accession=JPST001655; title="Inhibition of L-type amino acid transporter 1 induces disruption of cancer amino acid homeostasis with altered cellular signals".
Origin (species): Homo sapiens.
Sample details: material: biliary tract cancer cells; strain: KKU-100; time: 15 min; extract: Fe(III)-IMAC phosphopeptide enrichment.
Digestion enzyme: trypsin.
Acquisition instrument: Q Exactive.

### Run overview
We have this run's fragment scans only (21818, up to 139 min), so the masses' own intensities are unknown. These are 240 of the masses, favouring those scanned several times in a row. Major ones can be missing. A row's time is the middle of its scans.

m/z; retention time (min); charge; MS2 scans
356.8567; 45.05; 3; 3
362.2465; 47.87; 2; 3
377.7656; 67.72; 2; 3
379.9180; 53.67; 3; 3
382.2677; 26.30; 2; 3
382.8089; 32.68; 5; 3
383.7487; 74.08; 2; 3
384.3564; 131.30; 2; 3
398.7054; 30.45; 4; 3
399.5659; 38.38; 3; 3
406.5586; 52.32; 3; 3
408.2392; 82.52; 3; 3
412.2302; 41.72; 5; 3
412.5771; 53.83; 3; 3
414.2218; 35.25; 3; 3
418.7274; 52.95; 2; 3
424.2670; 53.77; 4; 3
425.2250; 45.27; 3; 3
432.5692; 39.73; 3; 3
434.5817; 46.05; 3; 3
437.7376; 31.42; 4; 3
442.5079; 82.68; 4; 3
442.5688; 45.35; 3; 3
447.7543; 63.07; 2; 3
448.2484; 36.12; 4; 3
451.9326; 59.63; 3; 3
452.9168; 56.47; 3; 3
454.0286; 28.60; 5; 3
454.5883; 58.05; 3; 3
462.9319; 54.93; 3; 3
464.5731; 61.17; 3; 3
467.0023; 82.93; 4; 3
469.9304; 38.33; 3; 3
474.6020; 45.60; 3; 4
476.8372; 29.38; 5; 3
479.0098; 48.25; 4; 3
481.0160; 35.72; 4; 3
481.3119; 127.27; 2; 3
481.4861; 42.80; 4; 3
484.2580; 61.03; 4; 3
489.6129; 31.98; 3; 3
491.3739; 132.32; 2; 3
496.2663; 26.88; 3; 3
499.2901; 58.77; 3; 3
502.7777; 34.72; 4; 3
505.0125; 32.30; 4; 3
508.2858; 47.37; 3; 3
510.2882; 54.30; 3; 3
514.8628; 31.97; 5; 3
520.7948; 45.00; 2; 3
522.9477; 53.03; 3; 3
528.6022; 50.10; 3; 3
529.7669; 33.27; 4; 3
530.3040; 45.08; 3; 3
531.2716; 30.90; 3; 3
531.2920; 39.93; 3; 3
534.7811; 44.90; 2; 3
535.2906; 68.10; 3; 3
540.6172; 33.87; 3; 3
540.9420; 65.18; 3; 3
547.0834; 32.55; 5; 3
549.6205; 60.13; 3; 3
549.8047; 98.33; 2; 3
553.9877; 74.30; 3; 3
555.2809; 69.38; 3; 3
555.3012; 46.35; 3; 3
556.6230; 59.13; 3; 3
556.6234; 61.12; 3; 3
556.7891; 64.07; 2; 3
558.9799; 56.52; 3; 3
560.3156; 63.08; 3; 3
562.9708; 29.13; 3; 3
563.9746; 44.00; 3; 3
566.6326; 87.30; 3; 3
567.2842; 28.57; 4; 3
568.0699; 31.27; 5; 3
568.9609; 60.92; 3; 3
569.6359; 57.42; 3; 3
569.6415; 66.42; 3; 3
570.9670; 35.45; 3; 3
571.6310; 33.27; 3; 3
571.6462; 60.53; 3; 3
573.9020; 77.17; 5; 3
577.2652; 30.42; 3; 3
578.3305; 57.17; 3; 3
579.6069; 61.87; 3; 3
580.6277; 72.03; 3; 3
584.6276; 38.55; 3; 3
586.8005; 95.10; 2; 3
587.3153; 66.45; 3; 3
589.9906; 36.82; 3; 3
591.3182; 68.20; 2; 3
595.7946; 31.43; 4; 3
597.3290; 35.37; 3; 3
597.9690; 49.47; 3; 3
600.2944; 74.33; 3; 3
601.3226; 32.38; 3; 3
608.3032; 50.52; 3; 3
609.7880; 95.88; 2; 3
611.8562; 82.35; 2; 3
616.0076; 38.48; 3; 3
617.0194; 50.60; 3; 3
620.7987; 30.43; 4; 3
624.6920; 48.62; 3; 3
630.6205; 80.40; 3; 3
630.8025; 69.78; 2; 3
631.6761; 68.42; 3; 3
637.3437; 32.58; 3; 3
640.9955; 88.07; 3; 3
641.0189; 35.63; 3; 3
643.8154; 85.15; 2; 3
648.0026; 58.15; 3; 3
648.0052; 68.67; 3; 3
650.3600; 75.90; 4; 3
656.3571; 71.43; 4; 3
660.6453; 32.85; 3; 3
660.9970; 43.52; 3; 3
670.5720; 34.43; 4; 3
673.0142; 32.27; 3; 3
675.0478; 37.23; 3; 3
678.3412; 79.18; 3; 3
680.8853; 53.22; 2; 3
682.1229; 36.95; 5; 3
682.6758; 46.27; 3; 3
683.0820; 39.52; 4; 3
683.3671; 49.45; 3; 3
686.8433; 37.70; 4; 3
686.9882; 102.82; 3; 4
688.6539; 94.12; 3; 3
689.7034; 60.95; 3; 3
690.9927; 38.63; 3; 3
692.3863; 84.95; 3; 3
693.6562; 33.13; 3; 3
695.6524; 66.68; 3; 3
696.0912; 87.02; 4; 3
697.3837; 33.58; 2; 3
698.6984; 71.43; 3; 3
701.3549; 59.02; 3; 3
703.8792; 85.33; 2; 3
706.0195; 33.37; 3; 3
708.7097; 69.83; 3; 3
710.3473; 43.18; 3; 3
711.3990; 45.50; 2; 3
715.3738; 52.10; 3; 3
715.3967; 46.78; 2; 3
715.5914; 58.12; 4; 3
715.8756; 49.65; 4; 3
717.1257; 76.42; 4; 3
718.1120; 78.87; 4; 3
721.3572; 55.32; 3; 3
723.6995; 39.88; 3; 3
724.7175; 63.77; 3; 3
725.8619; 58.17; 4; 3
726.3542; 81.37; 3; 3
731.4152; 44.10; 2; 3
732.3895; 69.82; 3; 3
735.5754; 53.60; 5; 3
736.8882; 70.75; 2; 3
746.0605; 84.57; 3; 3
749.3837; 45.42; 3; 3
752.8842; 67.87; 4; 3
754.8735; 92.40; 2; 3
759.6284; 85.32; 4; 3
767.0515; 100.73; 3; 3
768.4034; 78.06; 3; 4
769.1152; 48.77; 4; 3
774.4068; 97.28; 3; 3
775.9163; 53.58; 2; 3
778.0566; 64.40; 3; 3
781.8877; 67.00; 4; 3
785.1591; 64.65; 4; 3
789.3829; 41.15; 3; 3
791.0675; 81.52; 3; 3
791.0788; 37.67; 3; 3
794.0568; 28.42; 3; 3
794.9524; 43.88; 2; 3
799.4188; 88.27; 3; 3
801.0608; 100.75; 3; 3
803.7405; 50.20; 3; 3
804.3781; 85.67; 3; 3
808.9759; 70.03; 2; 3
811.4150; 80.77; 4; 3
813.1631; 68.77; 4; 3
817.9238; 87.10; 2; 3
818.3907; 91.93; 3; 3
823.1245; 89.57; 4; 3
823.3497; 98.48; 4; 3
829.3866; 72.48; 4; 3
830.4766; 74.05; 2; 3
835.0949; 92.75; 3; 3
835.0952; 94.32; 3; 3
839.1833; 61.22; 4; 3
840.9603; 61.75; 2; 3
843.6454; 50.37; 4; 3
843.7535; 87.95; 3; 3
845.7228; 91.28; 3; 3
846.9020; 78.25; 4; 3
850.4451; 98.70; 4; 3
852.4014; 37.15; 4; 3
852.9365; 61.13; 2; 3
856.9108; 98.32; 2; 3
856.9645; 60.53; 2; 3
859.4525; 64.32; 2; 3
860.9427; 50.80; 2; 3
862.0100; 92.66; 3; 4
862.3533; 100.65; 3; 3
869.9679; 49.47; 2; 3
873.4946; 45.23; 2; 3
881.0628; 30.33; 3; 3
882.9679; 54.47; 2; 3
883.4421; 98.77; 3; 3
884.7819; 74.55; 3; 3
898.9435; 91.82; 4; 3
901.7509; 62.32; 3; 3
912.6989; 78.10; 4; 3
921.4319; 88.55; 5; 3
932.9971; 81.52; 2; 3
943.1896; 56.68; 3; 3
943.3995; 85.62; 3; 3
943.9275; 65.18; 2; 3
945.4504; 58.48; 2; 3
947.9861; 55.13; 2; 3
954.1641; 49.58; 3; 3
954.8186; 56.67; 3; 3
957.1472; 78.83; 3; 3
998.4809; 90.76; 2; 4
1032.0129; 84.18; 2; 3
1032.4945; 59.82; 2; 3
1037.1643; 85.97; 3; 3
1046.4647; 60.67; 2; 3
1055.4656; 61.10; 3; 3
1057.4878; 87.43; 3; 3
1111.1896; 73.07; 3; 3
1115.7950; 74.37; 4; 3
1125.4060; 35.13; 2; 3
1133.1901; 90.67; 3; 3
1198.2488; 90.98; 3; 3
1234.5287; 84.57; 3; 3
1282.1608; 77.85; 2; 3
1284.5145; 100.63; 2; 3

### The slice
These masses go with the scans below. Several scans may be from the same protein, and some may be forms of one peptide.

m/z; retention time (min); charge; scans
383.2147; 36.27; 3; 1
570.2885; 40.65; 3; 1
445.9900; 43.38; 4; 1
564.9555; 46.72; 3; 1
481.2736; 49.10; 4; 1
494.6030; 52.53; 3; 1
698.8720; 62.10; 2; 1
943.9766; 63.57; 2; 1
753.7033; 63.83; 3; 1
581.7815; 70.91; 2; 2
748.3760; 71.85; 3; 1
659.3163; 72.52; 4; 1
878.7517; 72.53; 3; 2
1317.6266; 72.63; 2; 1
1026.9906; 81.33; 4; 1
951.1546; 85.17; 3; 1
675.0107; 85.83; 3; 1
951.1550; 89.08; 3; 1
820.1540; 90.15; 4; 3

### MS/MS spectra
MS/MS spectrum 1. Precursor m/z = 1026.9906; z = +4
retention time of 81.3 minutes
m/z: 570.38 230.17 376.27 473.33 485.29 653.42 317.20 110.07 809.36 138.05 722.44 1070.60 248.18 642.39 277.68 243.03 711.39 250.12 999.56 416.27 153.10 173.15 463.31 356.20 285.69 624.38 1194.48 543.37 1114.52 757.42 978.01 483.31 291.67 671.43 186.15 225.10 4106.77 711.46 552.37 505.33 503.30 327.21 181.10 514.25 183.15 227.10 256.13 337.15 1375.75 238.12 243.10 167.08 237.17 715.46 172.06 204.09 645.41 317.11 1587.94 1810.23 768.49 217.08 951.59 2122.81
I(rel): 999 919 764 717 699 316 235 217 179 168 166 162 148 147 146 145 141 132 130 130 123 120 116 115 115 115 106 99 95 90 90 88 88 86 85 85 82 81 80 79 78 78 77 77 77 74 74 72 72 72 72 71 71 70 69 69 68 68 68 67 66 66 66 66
Proposed sequence: (tmt)-SVS(ph)PESNDSISEELNHFK(tmt)PIVC(cam)S(ph)PC(cam)TPPK(tmt) isolated at M+2
Confidence in the match: toss-up
Other possibilities: (tmt)-SVS(ph)PESNDSISEELNHFK(tmt)PIVC(cam)SPC(cam)T(ph)PPK(tmt) isolated at M+2 - long shot; (tmt)-SVS(ph)PESNDSIS(ph)EELNHFK(tmt)PIVC(cam)SPC(cam)TPPK(tmt) isolated at M+2 - long shot
Marked peaks for the leading candidate: 110.07 immonium H, 217.08 int(ES), 227.10 int(PE), 230.17 tag ion, 237.17 y2++, 285.69 y3++, 317.11 int(SND), 317.20 b1, 327.21 y4-H2O++, 376.27 y1, 416.27 b2, 473.33 y2, 485.29 b3-H3PO4, 505.33 int(FK(tmt)), 552.37 y3-H2O, 570.38 y3, 642.39 int(HFK(tmt)), 653.42 y4-H2O, 671.43 y4, 711.39 b5-H3PO4, 809.36 b5, 1114.52 b9-H3PO4, 1194.48 b9-H2O

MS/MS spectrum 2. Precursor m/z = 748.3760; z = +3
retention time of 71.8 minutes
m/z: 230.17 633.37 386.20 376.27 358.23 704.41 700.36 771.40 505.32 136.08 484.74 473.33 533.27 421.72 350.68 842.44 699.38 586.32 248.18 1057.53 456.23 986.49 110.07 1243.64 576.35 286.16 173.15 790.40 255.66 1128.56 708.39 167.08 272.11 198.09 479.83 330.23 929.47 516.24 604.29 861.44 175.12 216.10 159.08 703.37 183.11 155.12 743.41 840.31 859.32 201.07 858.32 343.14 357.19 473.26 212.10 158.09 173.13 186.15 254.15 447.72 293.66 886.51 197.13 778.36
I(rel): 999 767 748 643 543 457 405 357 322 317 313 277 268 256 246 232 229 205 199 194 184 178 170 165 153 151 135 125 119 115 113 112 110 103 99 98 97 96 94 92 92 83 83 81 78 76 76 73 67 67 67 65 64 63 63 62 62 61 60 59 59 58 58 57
Proposed sequence: (tmt)-QPMNAASGAAMS(ph)LAGAEK(tmt)
Confidence in the match: very likely
Other possibilities: none close
Marked peaks: 198.09 int(ASG-H2O), 216.10 int(ASG), 230.17 tag ion, 330.23 a1, 343.14 int(PMN), 358.23 b1, 376.27 y1, 505.32 y2, 576.35 y3, 586.32 b3, 633.37 y4, 700.36 b4, 704.41 y5, 743.41 a5, 771.40 b5, 842.44 b6, 886.51 y7-H3PO4, 929.47 b7, 986.49 b8, 1057.53 b9, 1128.56 b10

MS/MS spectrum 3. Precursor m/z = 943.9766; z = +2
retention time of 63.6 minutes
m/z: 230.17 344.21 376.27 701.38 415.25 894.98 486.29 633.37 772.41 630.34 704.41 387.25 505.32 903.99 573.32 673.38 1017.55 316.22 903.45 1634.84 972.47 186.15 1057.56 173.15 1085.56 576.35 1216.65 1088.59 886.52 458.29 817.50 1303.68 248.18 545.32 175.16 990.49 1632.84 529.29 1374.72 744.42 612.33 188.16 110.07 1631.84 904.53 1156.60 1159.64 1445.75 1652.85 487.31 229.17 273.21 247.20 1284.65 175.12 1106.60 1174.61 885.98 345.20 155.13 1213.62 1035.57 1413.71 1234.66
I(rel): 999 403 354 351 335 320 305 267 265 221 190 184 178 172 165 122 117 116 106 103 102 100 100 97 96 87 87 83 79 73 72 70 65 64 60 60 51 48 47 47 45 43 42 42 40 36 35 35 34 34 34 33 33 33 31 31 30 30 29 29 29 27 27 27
Relative to scan 2, the neutral mass is about 356.17 Da lighter. Shared peaks include that scan's y1, y2, y3, y4 and y5.
Proposed sequence: (tmt)-NAASGAAMS(ph)LAGAEK(tmt)
Confidence in the match: near certain
Other possibilities: none close
Marked peaks: 230.17 tag ion, 316.22 a1, 344.21 b1, 376.27 y1, 387.25 a2, 415.25 b2, 458.29 a3, 486.29 b3, 487.31 y2-H2O, 505.32 y2, 545.32 a4, 573.32 b4, 576.35 y3, 612.33 b5-H2O, 630.34 b5, 633.37 y4, 673.38 a6, 701.38 b6, 704.41 y5, 744.42 a7, 772.41 b7, 817.50 y6, 886.52 y7-H3PO4, 894.98 precursor-H3PO4++, 903.45 b8, 972.47 b9-H3PO4, 1017.55 y8-H3PO4, 1085.56 b10-H3PO4, 1088.59 y9-H3PO4, 1156.60 b11-H3PO4, 1159.64 y10-H3PO4, 1213.62 b12-H3PO4, 1216.65 y11-H3PO4, 1284.65 b13-H3PO4, 1303.68 y12-H3PO4, 1374.72 y13-H3PO4, 1413.71 b14-H3PO4, 1445.75 y14-H3PO4

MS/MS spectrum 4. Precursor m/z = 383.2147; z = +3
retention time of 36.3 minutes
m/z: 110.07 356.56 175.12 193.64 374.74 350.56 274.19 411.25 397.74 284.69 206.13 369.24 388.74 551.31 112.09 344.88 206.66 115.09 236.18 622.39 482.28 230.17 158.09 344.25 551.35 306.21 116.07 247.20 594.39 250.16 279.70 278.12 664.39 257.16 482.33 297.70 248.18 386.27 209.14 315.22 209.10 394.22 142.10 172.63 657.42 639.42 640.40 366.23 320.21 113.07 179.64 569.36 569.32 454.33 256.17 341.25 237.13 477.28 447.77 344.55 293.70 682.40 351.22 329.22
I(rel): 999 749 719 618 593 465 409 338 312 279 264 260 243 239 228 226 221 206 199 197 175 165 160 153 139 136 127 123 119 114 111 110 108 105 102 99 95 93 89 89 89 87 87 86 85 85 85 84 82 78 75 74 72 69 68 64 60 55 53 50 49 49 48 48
Proposed sequence: (tmt)-RLS(ph)AHVR
Confidence in the match: near certain
Other possibilities: none close
Marked peaks: 110.07 immonium H, 112.09 immonium R-NH3, 158.09 y1-NH3, 175.12 y1, 193.64 b1++, 206.13 y3++, 209.10 int(AH), 209.14 int(HV-CO), 230.17 tag ion, 237.13 int(HV), 257.16 y2-NH3, 274.19 y2, 284.69 b3-H3PO4++, 320.21 b4-H3PO4++, 350.56 precursor-H3PO4+++, 386.27 b1, 388.74 b5-H3PO4++, 394.22 y3-NH3, 411.25 y3, 482.28 y4, 482.33 b2-NH3, 551.31 y5-H3PO4, 639.42 b4-H3PO4, 664.39 y6-H3PO4

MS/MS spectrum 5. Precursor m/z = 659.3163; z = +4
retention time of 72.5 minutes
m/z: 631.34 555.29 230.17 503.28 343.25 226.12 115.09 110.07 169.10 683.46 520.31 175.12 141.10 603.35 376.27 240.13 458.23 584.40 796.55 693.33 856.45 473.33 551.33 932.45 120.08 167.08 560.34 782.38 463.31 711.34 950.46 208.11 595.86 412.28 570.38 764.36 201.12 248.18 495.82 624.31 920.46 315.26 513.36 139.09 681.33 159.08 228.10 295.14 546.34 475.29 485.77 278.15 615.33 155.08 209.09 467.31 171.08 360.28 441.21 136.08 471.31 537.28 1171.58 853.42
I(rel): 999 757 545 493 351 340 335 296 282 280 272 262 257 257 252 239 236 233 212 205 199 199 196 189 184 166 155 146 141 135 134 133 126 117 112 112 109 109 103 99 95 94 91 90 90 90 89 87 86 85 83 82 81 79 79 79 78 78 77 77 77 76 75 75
Proposed sequence: (tmt)-LC(cam)QPQSTGSLLGDPAASS(ph)PPGER
Confidence in the match: very likely
Other possibilities: none close
Marked peaks: 175.12 y1, 230.17 tag ion, 240.13 int(PAA), 278.15 y5++, 315.26 a1, 343.25 b1, 441.21 y4-NH3, 458.23 y4, 475.29 a2, 503.28 b2, 537.28 y5-H2O, 555.29 y5, 603.35 a3, 624.31 y6-H3PO4, 631.34 b3, 711.34 y7-H3PO4, 782.38 y8-H3PO4, 853.42 y9-H3PO4, 856.45 b5, 950.46 y10-H3PO4

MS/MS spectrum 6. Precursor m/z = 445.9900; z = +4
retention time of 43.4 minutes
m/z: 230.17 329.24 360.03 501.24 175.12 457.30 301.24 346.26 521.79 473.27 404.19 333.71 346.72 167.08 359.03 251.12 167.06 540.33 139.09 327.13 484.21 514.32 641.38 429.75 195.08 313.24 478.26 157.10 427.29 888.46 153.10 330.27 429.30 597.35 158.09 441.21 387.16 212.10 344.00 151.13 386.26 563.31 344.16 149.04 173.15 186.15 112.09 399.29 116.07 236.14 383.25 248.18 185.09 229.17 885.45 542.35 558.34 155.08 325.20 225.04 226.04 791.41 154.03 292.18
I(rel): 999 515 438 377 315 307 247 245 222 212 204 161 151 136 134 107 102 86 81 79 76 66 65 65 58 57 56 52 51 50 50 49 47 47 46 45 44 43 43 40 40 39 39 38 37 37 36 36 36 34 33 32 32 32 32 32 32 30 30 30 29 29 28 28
Proposed sequence: (tmt)-VQTT(ph)PSK(tmt)PGGDR
Confidence in the match: near certain
Other possibilities: none close
Marked peaks: 112.09 immonium R-NH3, 155.08 int(PG), 157.10 int(PS-CO), 158.09 y1-NH3, 167.08 int(PS-H2O), 175.12 y1, 185.09 int(PS), 212.10 int(PGG), 230.17 tag ion, 251.12 y5++, 301.24 a1, 327.13 int(PGGD), 329.24 b1, 387.16 y4-NH3, 404.19 y4, 429.30 a2, 429.75 y6++, 457.30 b2, 473.27 y7++, 484.21 y5-NH3, 501.24 y5, 521.79 y8++, 540.33 b3-H2O, 542.35 int(PSK(tmt)), 558.34 b3, 563.31 y9-H3PO4++, 641.38 b4-H3PO4

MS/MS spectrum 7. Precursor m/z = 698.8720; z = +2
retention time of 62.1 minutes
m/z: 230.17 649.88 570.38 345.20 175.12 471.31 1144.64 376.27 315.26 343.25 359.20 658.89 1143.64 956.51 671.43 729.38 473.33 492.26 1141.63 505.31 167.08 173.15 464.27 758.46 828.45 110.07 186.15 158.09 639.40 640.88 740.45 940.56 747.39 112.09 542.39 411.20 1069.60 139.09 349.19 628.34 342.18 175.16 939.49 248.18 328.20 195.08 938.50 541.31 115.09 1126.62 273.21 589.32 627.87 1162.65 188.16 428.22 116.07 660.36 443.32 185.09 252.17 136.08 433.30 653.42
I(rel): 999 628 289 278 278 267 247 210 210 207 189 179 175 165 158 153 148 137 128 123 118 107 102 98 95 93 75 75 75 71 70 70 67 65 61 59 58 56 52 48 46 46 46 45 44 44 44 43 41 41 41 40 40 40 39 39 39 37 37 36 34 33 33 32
Proposed sequence: (tmt)-IQVTSLS(ph)PSR
Confidence in the match: near certain
Other possibilities: none close
Marked peaks: 112.09 immonium R-NH3, 158.09 y1-NH3, 167.08 int(PS-H2O), 175.12 y1, 185.09 int(PS), 230.17 tag ion, 315.26 a1, 342.18 y3-NH3, 343.25 b1, 359.20 y3, 428.22 y4-H3PO4, 443.32 a2, 471.31 b2, 541.31 y5-H3PO4, 542.39 a3, 570.38 b3, 628.34 y6-H3PO4, 649.88 precursor-H3PO4++, 653.42 b4-H2O, 671.43 b4, 740.45 b5-H2O, 758.46 b5, 828.45 y8-H3PO4, 940.56 b7-H3PO4, 956.51 y9-H3PO4

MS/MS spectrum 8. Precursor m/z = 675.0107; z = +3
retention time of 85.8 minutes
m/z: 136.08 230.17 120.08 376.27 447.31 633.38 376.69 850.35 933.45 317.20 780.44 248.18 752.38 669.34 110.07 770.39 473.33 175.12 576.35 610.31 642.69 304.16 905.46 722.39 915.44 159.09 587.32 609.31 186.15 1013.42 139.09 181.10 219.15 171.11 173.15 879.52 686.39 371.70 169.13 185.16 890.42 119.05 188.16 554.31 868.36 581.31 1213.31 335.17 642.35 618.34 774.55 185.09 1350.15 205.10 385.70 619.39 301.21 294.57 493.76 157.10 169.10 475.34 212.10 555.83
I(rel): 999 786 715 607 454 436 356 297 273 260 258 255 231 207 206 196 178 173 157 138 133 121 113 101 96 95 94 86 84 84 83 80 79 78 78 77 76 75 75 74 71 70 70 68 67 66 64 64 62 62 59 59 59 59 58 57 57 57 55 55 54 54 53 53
Proposed sequence: (tmt)-SPAS(ph)DTYIVFGEAK(tmt)
Confidence in the match: near certain
Other possibilities: none close
Marked peaks: 120.08 immonium F, 136.08 immonium Y, 169.10 int(PA), 205.10 int(FG), 230.17 tag ion, 317.20 b1, 376.27 y1, 447.31 y2, 554.31 b4-H3PO4, 576.35 y3, 633.38 y4, 642.35 precursor-H3PO4+++, 642.69 precursor-H3PO4+++ iso1, 669.34 precursor-NH3+++, 770.39 b6-H3PO4, 780.44 y5, 850.35 b6-H2O, 868.36 b6, 933.45 b7-H3PO4, 1013.42 b7-H2O

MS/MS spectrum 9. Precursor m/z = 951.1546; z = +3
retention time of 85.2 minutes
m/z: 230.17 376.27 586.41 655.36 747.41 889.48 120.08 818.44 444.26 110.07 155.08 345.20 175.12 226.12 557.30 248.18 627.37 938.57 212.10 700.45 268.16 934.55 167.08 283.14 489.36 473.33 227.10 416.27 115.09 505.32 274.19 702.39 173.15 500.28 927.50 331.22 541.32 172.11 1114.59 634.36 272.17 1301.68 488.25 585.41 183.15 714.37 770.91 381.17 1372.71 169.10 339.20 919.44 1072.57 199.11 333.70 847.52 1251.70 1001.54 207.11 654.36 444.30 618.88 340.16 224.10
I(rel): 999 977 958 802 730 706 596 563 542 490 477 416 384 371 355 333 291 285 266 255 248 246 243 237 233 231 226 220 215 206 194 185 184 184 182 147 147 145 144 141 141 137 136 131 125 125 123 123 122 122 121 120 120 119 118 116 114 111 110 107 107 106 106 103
Proposed sequence: (tmt)-TLSTDAAPQPGLATQAYS(ph)LVGPEVR
Confidence in the match: near certain
Other possibilities: none close
Marked peaks: 175.12 y1, 230.17 tag ion, 268.16 int(PGL), 274.19 y2, 283.14 int(QPG), 331.22 b1, 339.20 int(PGLA), 500.28 y4, 557.30 y5, 747.41 b5, 818.44 b6, 889.48 b7, 1001.54 y9-H3PO4, 1072.57 y10-H3PO4, 1114.59 b9, 1301.68 y12-H3PO4, 1372.71 y13-H3PO4

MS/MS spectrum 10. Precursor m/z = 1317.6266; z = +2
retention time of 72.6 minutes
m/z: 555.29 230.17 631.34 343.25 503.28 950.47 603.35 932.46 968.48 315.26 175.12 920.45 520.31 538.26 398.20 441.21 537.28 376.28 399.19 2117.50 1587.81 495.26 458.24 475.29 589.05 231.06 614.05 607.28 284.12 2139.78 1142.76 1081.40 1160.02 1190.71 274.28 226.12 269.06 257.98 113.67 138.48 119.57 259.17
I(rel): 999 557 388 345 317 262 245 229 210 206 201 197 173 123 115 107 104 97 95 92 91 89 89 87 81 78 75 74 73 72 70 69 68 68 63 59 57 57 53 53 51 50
Proposed sequence: (tmt)-LC(cam)QPQS(ph)TGSLLGDPAASSPPGER
Confidence in the match: long shot
Other possibilities: (tmt)-LC(cam)QPQSTGSLLGDPAASS(ph)PPGER - long shot; (tmt)-LC(cam)QPQST(ph)GSLLGDPAASSPPGER - long shot; (tmt)-LC(cam)QPQSTGS(ph)LLGDPAASSPPGER - long shot
Marked peaks for the leading candidate: 175.12 y1, 226.12 int(QP), 230.17 tag ion, 284.12 int(DPA), 315.26 a1, 343.25 b1, 441.21 y4-NH3, 458.24 y4, 475.29 a2, 503.28 b2, 537.28 y5-H2O, 538.26 y5-NH3, 555.29 y5, 603.35 a3, 631.34 b3, 950.47 y10-H2O, 968.48 y10

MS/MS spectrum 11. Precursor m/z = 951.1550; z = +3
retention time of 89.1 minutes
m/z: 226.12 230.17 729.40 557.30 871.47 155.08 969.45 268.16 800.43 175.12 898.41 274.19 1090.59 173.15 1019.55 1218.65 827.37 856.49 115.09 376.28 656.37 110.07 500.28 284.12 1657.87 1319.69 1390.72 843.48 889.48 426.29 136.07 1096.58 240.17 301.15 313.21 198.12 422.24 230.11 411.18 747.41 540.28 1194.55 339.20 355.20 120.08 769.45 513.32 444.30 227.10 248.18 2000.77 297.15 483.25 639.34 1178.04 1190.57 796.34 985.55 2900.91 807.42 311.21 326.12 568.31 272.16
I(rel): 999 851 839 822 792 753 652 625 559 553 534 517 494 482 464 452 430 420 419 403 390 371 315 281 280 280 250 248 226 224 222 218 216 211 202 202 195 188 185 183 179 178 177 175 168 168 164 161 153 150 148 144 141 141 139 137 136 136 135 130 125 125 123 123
The same precursor as scan 9, but 4 min later. A modification may sit on another residue here, which would move the fragments between the two sites. Shared peaks include that scan's y1, y2, y4 and y5.
Proposed sequence: (tmt)-T(ph)LSTDAAPQPGLATQAYSLVGPEVR
Confidence in the match: likely
Other possibilities: (tmt)-TLS(ph)TDAAPQPGLATQAYSLVGPEVR - long shot
Marked peaks for the leading candidate: 136.07 immonium Y, 155.08 int(PG), 175.12 y1, 198.12 int(PQ-CO), 226.12 int(PQ), 227.10 int(PE), 230.11 int(TQ), 230.17 tag ion, 268.16 int(PGL), 274.19 y2, 284.12 int(GPE), 297.15 int(APQ), 301.15 int(ATQ), 339.20 int(PGLA), 411.18 b1, 426.29 b2-H3PO4, 483.25 y4-NH3, 500.28 y4, 513.32 b3-H3PO4, 540.28 y5-NH3, 557.30 y5, 568.31 int(PGLATQ), 639.34 y6-NH3, 656.37 y6, 729.40 b5-H3PO4, 769.45 y7, 800.43 b6-H3PO4, 827.37 b5, 856.49 y8, 871.47 b7-H3PO4, 898.41 b6, 969.45 b7, 1019.55 y9, 1090.59 y10, 1096.58 b9-H3PO4, 1194.55 b9, 1218.65 y11, 1319.69 y12, 1390.72 y13, 1657.87 y16

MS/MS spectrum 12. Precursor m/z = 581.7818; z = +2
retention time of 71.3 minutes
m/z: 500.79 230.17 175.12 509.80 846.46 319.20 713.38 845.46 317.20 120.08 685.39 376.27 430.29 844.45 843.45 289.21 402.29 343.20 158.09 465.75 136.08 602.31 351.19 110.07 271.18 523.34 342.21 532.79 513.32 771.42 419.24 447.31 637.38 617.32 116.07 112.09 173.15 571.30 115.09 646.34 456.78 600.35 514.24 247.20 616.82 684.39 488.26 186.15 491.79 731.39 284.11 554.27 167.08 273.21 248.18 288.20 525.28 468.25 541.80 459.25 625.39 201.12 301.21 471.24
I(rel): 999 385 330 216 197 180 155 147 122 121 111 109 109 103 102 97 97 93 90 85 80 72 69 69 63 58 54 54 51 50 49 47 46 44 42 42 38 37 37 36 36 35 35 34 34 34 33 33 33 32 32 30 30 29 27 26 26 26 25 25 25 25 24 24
Proposed sequence: (tmt)-SLM(ox)S(ph)MIR
Confidence in the match: near certain
Other possibilities: none close
Marked peaks: 112.09 immonium R-NH3, 158.09 y1-NH3, 175.12 y1, 230.17 tag ion, 271.18 y2-NH3, 288.20 y2, 289.21 a1, 317.20 b1, 402.29 a2, 419.24 y3, 430.29 b2, 488.26 y4-H3PO4, 513.32 b3-CH4SO, 532.79 precursor-H3PO4++, 646.34 b4-H3PO4

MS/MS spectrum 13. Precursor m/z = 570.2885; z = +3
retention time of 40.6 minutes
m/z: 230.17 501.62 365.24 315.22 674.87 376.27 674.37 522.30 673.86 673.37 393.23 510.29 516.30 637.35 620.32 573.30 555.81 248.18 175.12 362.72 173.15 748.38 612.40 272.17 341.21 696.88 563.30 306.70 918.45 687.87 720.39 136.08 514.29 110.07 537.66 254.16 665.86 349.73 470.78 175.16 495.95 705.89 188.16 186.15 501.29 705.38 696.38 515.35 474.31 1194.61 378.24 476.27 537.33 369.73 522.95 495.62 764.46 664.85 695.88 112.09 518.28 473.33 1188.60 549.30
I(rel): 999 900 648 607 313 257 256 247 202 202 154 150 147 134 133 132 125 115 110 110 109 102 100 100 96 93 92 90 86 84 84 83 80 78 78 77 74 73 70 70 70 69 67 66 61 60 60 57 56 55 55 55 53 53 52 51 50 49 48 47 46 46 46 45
Proposed sequence: (tmt)-YM(ox)SGQTS(ph)PRK(tmt)
Confidence in the match: very likely
Other possibilities: none close
Marked peaks: 112.09 immonium R-NH3, 136.08 immonium Y, 230.17 tag ion, 306.70 y3-NH3++, 315.22 y3++, 349.73 y4-H3PO4++, 365.24 a1, 376.27 y1, 393.23 b1, 476.27 b2-CH4SO, 515.35 y2-NH3, 563.30 b3-CH4SO, 612.40 y3-NH3, 620.32 b4-CH4SO, 748.38 b5-CH4SO

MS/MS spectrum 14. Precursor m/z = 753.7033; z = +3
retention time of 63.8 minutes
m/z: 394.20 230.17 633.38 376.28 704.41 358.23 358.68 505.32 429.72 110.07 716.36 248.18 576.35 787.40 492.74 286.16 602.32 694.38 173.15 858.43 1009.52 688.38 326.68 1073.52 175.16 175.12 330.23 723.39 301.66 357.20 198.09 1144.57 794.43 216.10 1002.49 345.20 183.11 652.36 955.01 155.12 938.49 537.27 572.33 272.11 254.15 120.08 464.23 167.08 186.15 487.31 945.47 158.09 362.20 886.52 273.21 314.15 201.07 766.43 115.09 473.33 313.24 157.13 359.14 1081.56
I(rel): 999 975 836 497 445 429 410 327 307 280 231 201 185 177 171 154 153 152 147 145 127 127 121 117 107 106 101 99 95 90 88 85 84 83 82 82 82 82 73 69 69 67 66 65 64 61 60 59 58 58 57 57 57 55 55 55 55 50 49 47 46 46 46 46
Relative to scan 2, the neutral mass is about 15.98 Da heavier. Shared peaks include that scan's b1, y1, y2, y3, y4 and y5. Moved by the same mass: that scan's b3 to 602.32, b4 to 716.36, b5 to 787.40, b6 to 858.43, b7 to 945.47.
Proposed sequence: (tmt)-QPM(ox)NAASGAAMS(ph)LAGAEK(tmt)
Confidence in the match: near certain
Other possibilities: none close
Marked peaks: 198.09 int(ASG-H2O), 216.10 int(ASG), 230.17 tag ion, 330.23 a1, 358.23 b1, 359.14 int(PM(ox)N), 376.28 y1, 487.31 y2-H2O, 505.32 y2, 576.35 y3, 602.32 b3, 633.38 y4, 652.36 b4-CH4SO, 704.41 y5, 716.36 b4, 723.39 b5-CH4SO, 787.40 b5, 794.43 b6-CH4SO, 858.43 b6, 886.52 y7-H3PO4, 938.49 b8-CH4SO, 945.47 b7, 1002.49 b8, 1009.52 b9-CH4SO, 1073.52 b9, 1144.57 b10

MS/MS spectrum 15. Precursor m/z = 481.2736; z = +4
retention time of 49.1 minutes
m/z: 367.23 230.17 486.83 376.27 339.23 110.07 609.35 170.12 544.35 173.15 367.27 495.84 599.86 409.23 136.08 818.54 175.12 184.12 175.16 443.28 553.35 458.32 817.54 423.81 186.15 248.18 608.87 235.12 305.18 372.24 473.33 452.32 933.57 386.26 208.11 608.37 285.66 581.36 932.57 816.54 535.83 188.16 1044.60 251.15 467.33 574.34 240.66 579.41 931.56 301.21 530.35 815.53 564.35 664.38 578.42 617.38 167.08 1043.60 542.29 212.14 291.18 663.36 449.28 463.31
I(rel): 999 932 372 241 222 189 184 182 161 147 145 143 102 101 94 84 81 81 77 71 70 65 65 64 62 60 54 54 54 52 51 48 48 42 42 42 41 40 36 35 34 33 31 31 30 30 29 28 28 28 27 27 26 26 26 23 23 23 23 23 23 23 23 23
Proposed sequence: (tmt)-HLEQN(deam)GS(ph)LK(tmt)K(tmt)
Confidence in the match: very likely
Other possibilities: none close
Marked peaks: 110.07 immonium H, 184.12 b1++, 230.17 tag ion, 240.66 b2++, 305.18 b3++, 339.23 a1, 367.23 b1, 367.27 y2++, 376.27 y1, 423.81 y3++, 452.32 a2, 458.32 y4-H3PO4++, 486.83 y5-H3PO4++, 544.35 y6-H3PO4++, 581.36 a3, 608.37 y7-H3PO4++, 608.87 y7-H3PO4++ iso1, 609.35 b3

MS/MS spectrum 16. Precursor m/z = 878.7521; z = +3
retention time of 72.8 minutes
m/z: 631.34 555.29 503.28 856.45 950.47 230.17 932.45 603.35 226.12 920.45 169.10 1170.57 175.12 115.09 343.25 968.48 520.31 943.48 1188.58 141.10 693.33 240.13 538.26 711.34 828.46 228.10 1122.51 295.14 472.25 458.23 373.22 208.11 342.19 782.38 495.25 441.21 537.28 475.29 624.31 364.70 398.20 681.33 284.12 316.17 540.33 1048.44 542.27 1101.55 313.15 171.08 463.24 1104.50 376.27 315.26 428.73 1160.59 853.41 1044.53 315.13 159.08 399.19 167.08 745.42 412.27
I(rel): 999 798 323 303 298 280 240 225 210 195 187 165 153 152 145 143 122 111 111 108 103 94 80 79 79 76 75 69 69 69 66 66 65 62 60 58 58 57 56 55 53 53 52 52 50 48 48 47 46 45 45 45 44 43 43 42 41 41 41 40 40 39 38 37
Same neutral mass as scan 5, in a different charge state and at about the same time. Recurring here: that scan's b1, b2, b3, b5, y1, y4 and y5.
Proposed sequence: (tmt)-LC(cam)QPQSTGSLLGDPAASS(ph)PPGER
Confidence in the match: very likely
Other possibilities: none close
Marked peaks: 141.10 int(PA-CO), 159.08 int(TG), 169.10 int(PA), 175.12 y1, 226.12 int(QP), 230.17 tag ion, 240.13 int(PAA), 284.12 int(DPA), 295.14 int(PQS-H2O), 313.15 int(PQS), 315.26 a1, 343.25 b1, 441.21 y4-NH3, 458.23 y4, 475.29 a2, 503.28 b2, 537.28 y5-H2O, 538.26 y5-NH3, 555.29 y5, 603.35 a3, 624.31 y6-H3PO4, 631.34 b3, 711.34 y7-H3PO4, 782.38 y8-H3PO4, 828.46 a5, 853.41 y9-H3PO4, 856.45 b5, 943.48 b6, 950.47 y10-H3PO4, 1044.53 b7, 1048.44 y10, 1101.55 b8, 1122.51 y12-H3PO4, 1160.59 a9, 1170.57 b9-H2O, 1188.58 b9

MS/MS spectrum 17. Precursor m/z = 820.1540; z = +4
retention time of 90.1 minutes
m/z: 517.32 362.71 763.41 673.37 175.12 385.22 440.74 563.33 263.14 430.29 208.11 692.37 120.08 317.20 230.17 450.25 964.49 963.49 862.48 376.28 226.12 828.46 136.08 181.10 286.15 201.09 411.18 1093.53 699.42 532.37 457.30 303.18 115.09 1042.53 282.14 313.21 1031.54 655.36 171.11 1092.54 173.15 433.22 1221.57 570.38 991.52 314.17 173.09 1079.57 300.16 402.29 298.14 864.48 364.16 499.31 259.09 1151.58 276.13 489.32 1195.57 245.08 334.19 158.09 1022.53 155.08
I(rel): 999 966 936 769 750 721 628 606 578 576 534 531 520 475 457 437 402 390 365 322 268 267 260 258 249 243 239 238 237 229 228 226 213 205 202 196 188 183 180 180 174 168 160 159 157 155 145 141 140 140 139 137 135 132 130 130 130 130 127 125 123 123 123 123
Proposed sequence: (tmt)-SLSSS(ph)PQAQPPRPAELSDEEVAELFQR
Confidence in the match: likely
Other possibilities: (tmt)-SLSS(ph)SPQAQPPRPAELSDEEVAELFQR - long shot
Marked peaks for the leading candidate: 120.08 immonium F, 158.09 y1-NH3, 171.11 int(VA), 173.09 int(AE-CO), 175.12 y1, 201.09 int(AE), 226.12 int(PQ), 230.17 tag ion, 245.08 int(DE), 259.09 int(EE), 276.13 int(FQ), 282.14 int(EVA-H2O), 286.15 y2-NH3, 298.14 int(PAE), 300.16 int(EVA), 303.18 y2, 314.17 int(AEL), 317.20 b1, 402.29 a2, 430.29 b2, 433.22 y3-NH3, 450.25 y3, 489.32 a3, 499.31 b3-H2O, 517.32 b3, 563.33 y4, 673.37 b5-H3PO4, 692.37 y5, 763.41 y6, 862.48 y7, 991.52 y8

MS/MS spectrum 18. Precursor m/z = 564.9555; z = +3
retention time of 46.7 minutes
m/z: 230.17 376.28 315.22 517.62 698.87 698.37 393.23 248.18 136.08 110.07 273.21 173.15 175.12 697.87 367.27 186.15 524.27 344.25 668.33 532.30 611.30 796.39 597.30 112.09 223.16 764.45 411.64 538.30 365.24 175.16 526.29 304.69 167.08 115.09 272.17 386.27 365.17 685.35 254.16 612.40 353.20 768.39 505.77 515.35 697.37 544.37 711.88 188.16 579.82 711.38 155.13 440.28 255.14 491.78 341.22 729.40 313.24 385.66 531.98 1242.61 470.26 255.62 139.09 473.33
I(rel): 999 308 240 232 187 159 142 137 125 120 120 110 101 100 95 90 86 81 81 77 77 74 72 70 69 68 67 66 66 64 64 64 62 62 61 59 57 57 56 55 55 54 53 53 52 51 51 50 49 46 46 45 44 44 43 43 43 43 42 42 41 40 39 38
Relative to scan 13, the neutral mass is about 16.00 Da lighter. The peaks in common include scan 13's b1, y1 and y3++.
Proposed sequence: (tmt)-YMSGQTS(ph)PRK(tmt)
Confidence in the match: very likely
Other possibilities: (tmt)-YMSGQT(ph)SPRK(tmt) - long shot
Marked peaks for the leading candidate: 112.09 immonium R-NH3, 136.08 immonium Y, 230.17 tag ion, 315.22 y3++, 365.24 a1, 376.28 y1, 393.23 b1, 515.35 y2-NH3, 524.27 b2, 532.30 precursor-H3PO4+++, 611.30 b3, 612.40 y3-NH3, 668.33 b4, 768.39 a5, 796.39 b5

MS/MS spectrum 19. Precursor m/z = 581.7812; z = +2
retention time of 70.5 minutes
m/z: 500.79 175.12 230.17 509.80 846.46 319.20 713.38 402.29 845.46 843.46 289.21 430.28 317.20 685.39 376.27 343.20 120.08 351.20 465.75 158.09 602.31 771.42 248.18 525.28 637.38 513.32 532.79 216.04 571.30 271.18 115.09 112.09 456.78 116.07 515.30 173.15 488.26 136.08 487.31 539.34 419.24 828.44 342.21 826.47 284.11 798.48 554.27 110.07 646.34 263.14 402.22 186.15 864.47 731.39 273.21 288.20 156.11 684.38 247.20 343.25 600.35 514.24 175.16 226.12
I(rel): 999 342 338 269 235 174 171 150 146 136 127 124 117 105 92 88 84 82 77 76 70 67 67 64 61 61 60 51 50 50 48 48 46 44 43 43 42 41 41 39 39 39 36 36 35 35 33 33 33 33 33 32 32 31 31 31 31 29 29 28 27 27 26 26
Same precursor as scan 12. Shared peaks include that scan's b1, b2, y1, y2 and y3.
Proposed sequence: (tmt)-SLM(ox)S(ph)MIR
Confidence in the match: near certain
Other possibilities: none close
Marked peaks: 112.09 immonium R-NH3, 158.09 y1-NH3, 175.12 y1, 230.17 tag ion, 271.18 y2-NH3, 288.20 y2, 289.21 a1, 317.20 b1, 402.22 y3-NH3, 402.29 a2, 419.24 y3, 430.28 b2, 488.26 y4-H3PO4, 513.32 b3-CH4SO, 532.79 precursor-H3PO4++, 646.34 b4-H3PO4

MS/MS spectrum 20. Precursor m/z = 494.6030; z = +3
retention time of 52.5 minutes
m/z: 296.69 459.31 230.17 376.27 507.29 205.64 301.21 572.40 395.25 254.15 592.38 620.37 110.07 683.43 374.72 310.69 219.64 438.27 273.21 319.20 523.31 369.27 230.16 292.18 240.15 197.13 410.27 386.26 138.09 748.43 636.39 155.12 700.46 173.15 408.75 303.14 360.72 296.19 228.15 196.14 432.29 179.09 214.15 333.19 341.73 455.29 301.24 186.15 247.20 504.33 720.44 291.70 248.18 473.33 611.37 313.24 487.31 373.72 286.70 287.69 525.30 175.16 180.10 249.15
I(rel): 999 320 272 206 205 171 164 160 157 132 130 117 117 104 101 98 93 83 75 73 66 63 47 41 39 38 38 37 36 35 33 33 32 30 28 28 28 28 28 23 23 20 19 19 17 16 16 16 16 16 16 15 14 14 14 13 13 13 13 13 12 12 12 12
Proposed sequence: (tmt)-AHS(ph)IQIM(ox)K(tmt)
Confidence in the match: near certain
Other possibilities: none close
Marked peaks: 110.07 immonium H, 219.64 b2++, 230.17 tag ion, 254.15 b3-H3PO4++, 273.21 a1, 301.21 b1, 303.14 b3++, 310.69 b4-H3PO4++, 374.72 b5-H3PO4++, 376.27 y1, 410.27 a2, 438.27 b2, 459.31 y2-CH4SO, 507.29 b3-H3PO4, 523.31 y2, 572.40 y3-CH4SO, 620.37 b4-H3PO4, 636.39 y3, 700.46 y4-CH4SO, 748.43 b5-H3PO4

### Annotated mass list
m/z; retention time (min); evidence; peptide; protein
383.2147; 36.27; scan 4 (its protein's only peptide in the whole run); (tmt)-RLS(ph)AHVR; NKD2 (rests on one peptide)
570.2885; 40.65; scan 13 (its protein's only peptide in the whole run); (tmt)-YM(ox)SGQTS(ph)PRK(tmt); RABGEF1 (rests on one peptide)
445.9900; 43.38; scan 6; (tmt)-VQTT(ph)PSK(tmt)PGGDR; CDC20
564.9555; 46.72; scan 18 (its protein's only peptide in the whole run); (tmt)-YMSGQTS(ph)PRK(tmt) (site uncertain); RABGEF1 (rests on one peptide)
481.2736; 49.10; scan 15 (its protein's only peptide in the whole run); (tmt)-HLEQN(deam)GS(ph)LK(tmt)K(tmt); RNF169 (rests on one peptide)
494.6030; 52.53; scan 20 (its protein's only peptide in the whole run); (tmt)-AHS(ph)IQIM(ox)K(tmt); RPL18A (rests on one peptide)
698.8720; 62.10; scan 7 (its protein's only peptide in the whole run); (tmt)-IQVTSLS(ph)PSR; CNTLN (rests on one peptide)
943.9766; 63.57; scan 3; (tmt)-NAASGAAMS(ph)LAGAEK(tmt); SLC3A2
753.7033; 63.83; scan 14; (tmt)-QPM(ox)NAASGAAMS(ph)LAGAEK(tmt); SLC3A2
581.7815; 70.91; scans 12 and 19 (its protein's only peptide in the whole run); (tmt)-SLM(ox)S(ph)MIR; SHTN1 (rests on one peptide)
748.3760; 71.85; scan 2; (tmt)-QPMNAASGAAMS(ph)LAGAEK(tmt); SLC3A2
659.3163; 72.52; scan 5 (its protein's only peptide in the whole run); (tmt)-LC(cam)QPQSTGSLLGDPAASS(ph)PPGER; ELL (rests on one peptide)
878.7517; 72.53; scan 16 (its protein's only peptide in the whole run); (tmt)-LC(cam)QPQSTGSLLGDPAASS(ph)PPGER; ELL (rests on one peptide)
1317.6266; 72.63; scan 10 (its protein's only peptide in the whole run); (tmt)-LC(cam)QPQS(ph)TGSLLGDPAASSPPGER (site uncertain); ELL (rests on one peptide)
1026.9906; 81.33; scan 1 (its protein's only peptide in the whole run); (tmt)-SVS(ph)PESNDSISEELNHFK(tmt)PIVC(cam)S(ph)PC(cam)TPPK(tmt) isolated at M+2 (site uncertain); RNF169 (rests on one peptide)
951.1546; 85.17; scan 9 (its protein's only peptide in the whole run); (tmt)-TLSTDAAPQPGLATQAYS(ph)LVGPEVR; CLMP (rests on one peptide)
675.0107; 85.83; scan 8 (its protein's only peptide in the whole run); (tmt)-SPAS(ph)DTYIVFGEAK(tmt); NACA (rests on one peptide)
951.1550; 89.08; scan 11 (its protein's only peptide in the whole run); (tmt)-T(ph)LSTDAAPQPGLATQAYSLVGPEVR (site uncertain); CLMP (rests on one peptide)
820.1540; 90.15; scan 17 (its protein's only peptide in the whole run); (tmt)-SLSSS(ph)PQAQPPRPAELSDEEVAELFQR (site uncertain); GRIPAP1 (rests on one peptide)

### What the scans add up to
- Scans 1 and 15: 2 peptides of E3 ubiquitin-protein ligase RNF169 (RNF169, Q8NCN4). These scans cover residues 366-394 and 630-639 of its 708 residues.
- Scans 2, 3 and 14: 2 peptides of Amino acid transporter heavy chain SLC3A2 (SLC3A2, P08195). These scans cover residues 123-140 of its 630 residues.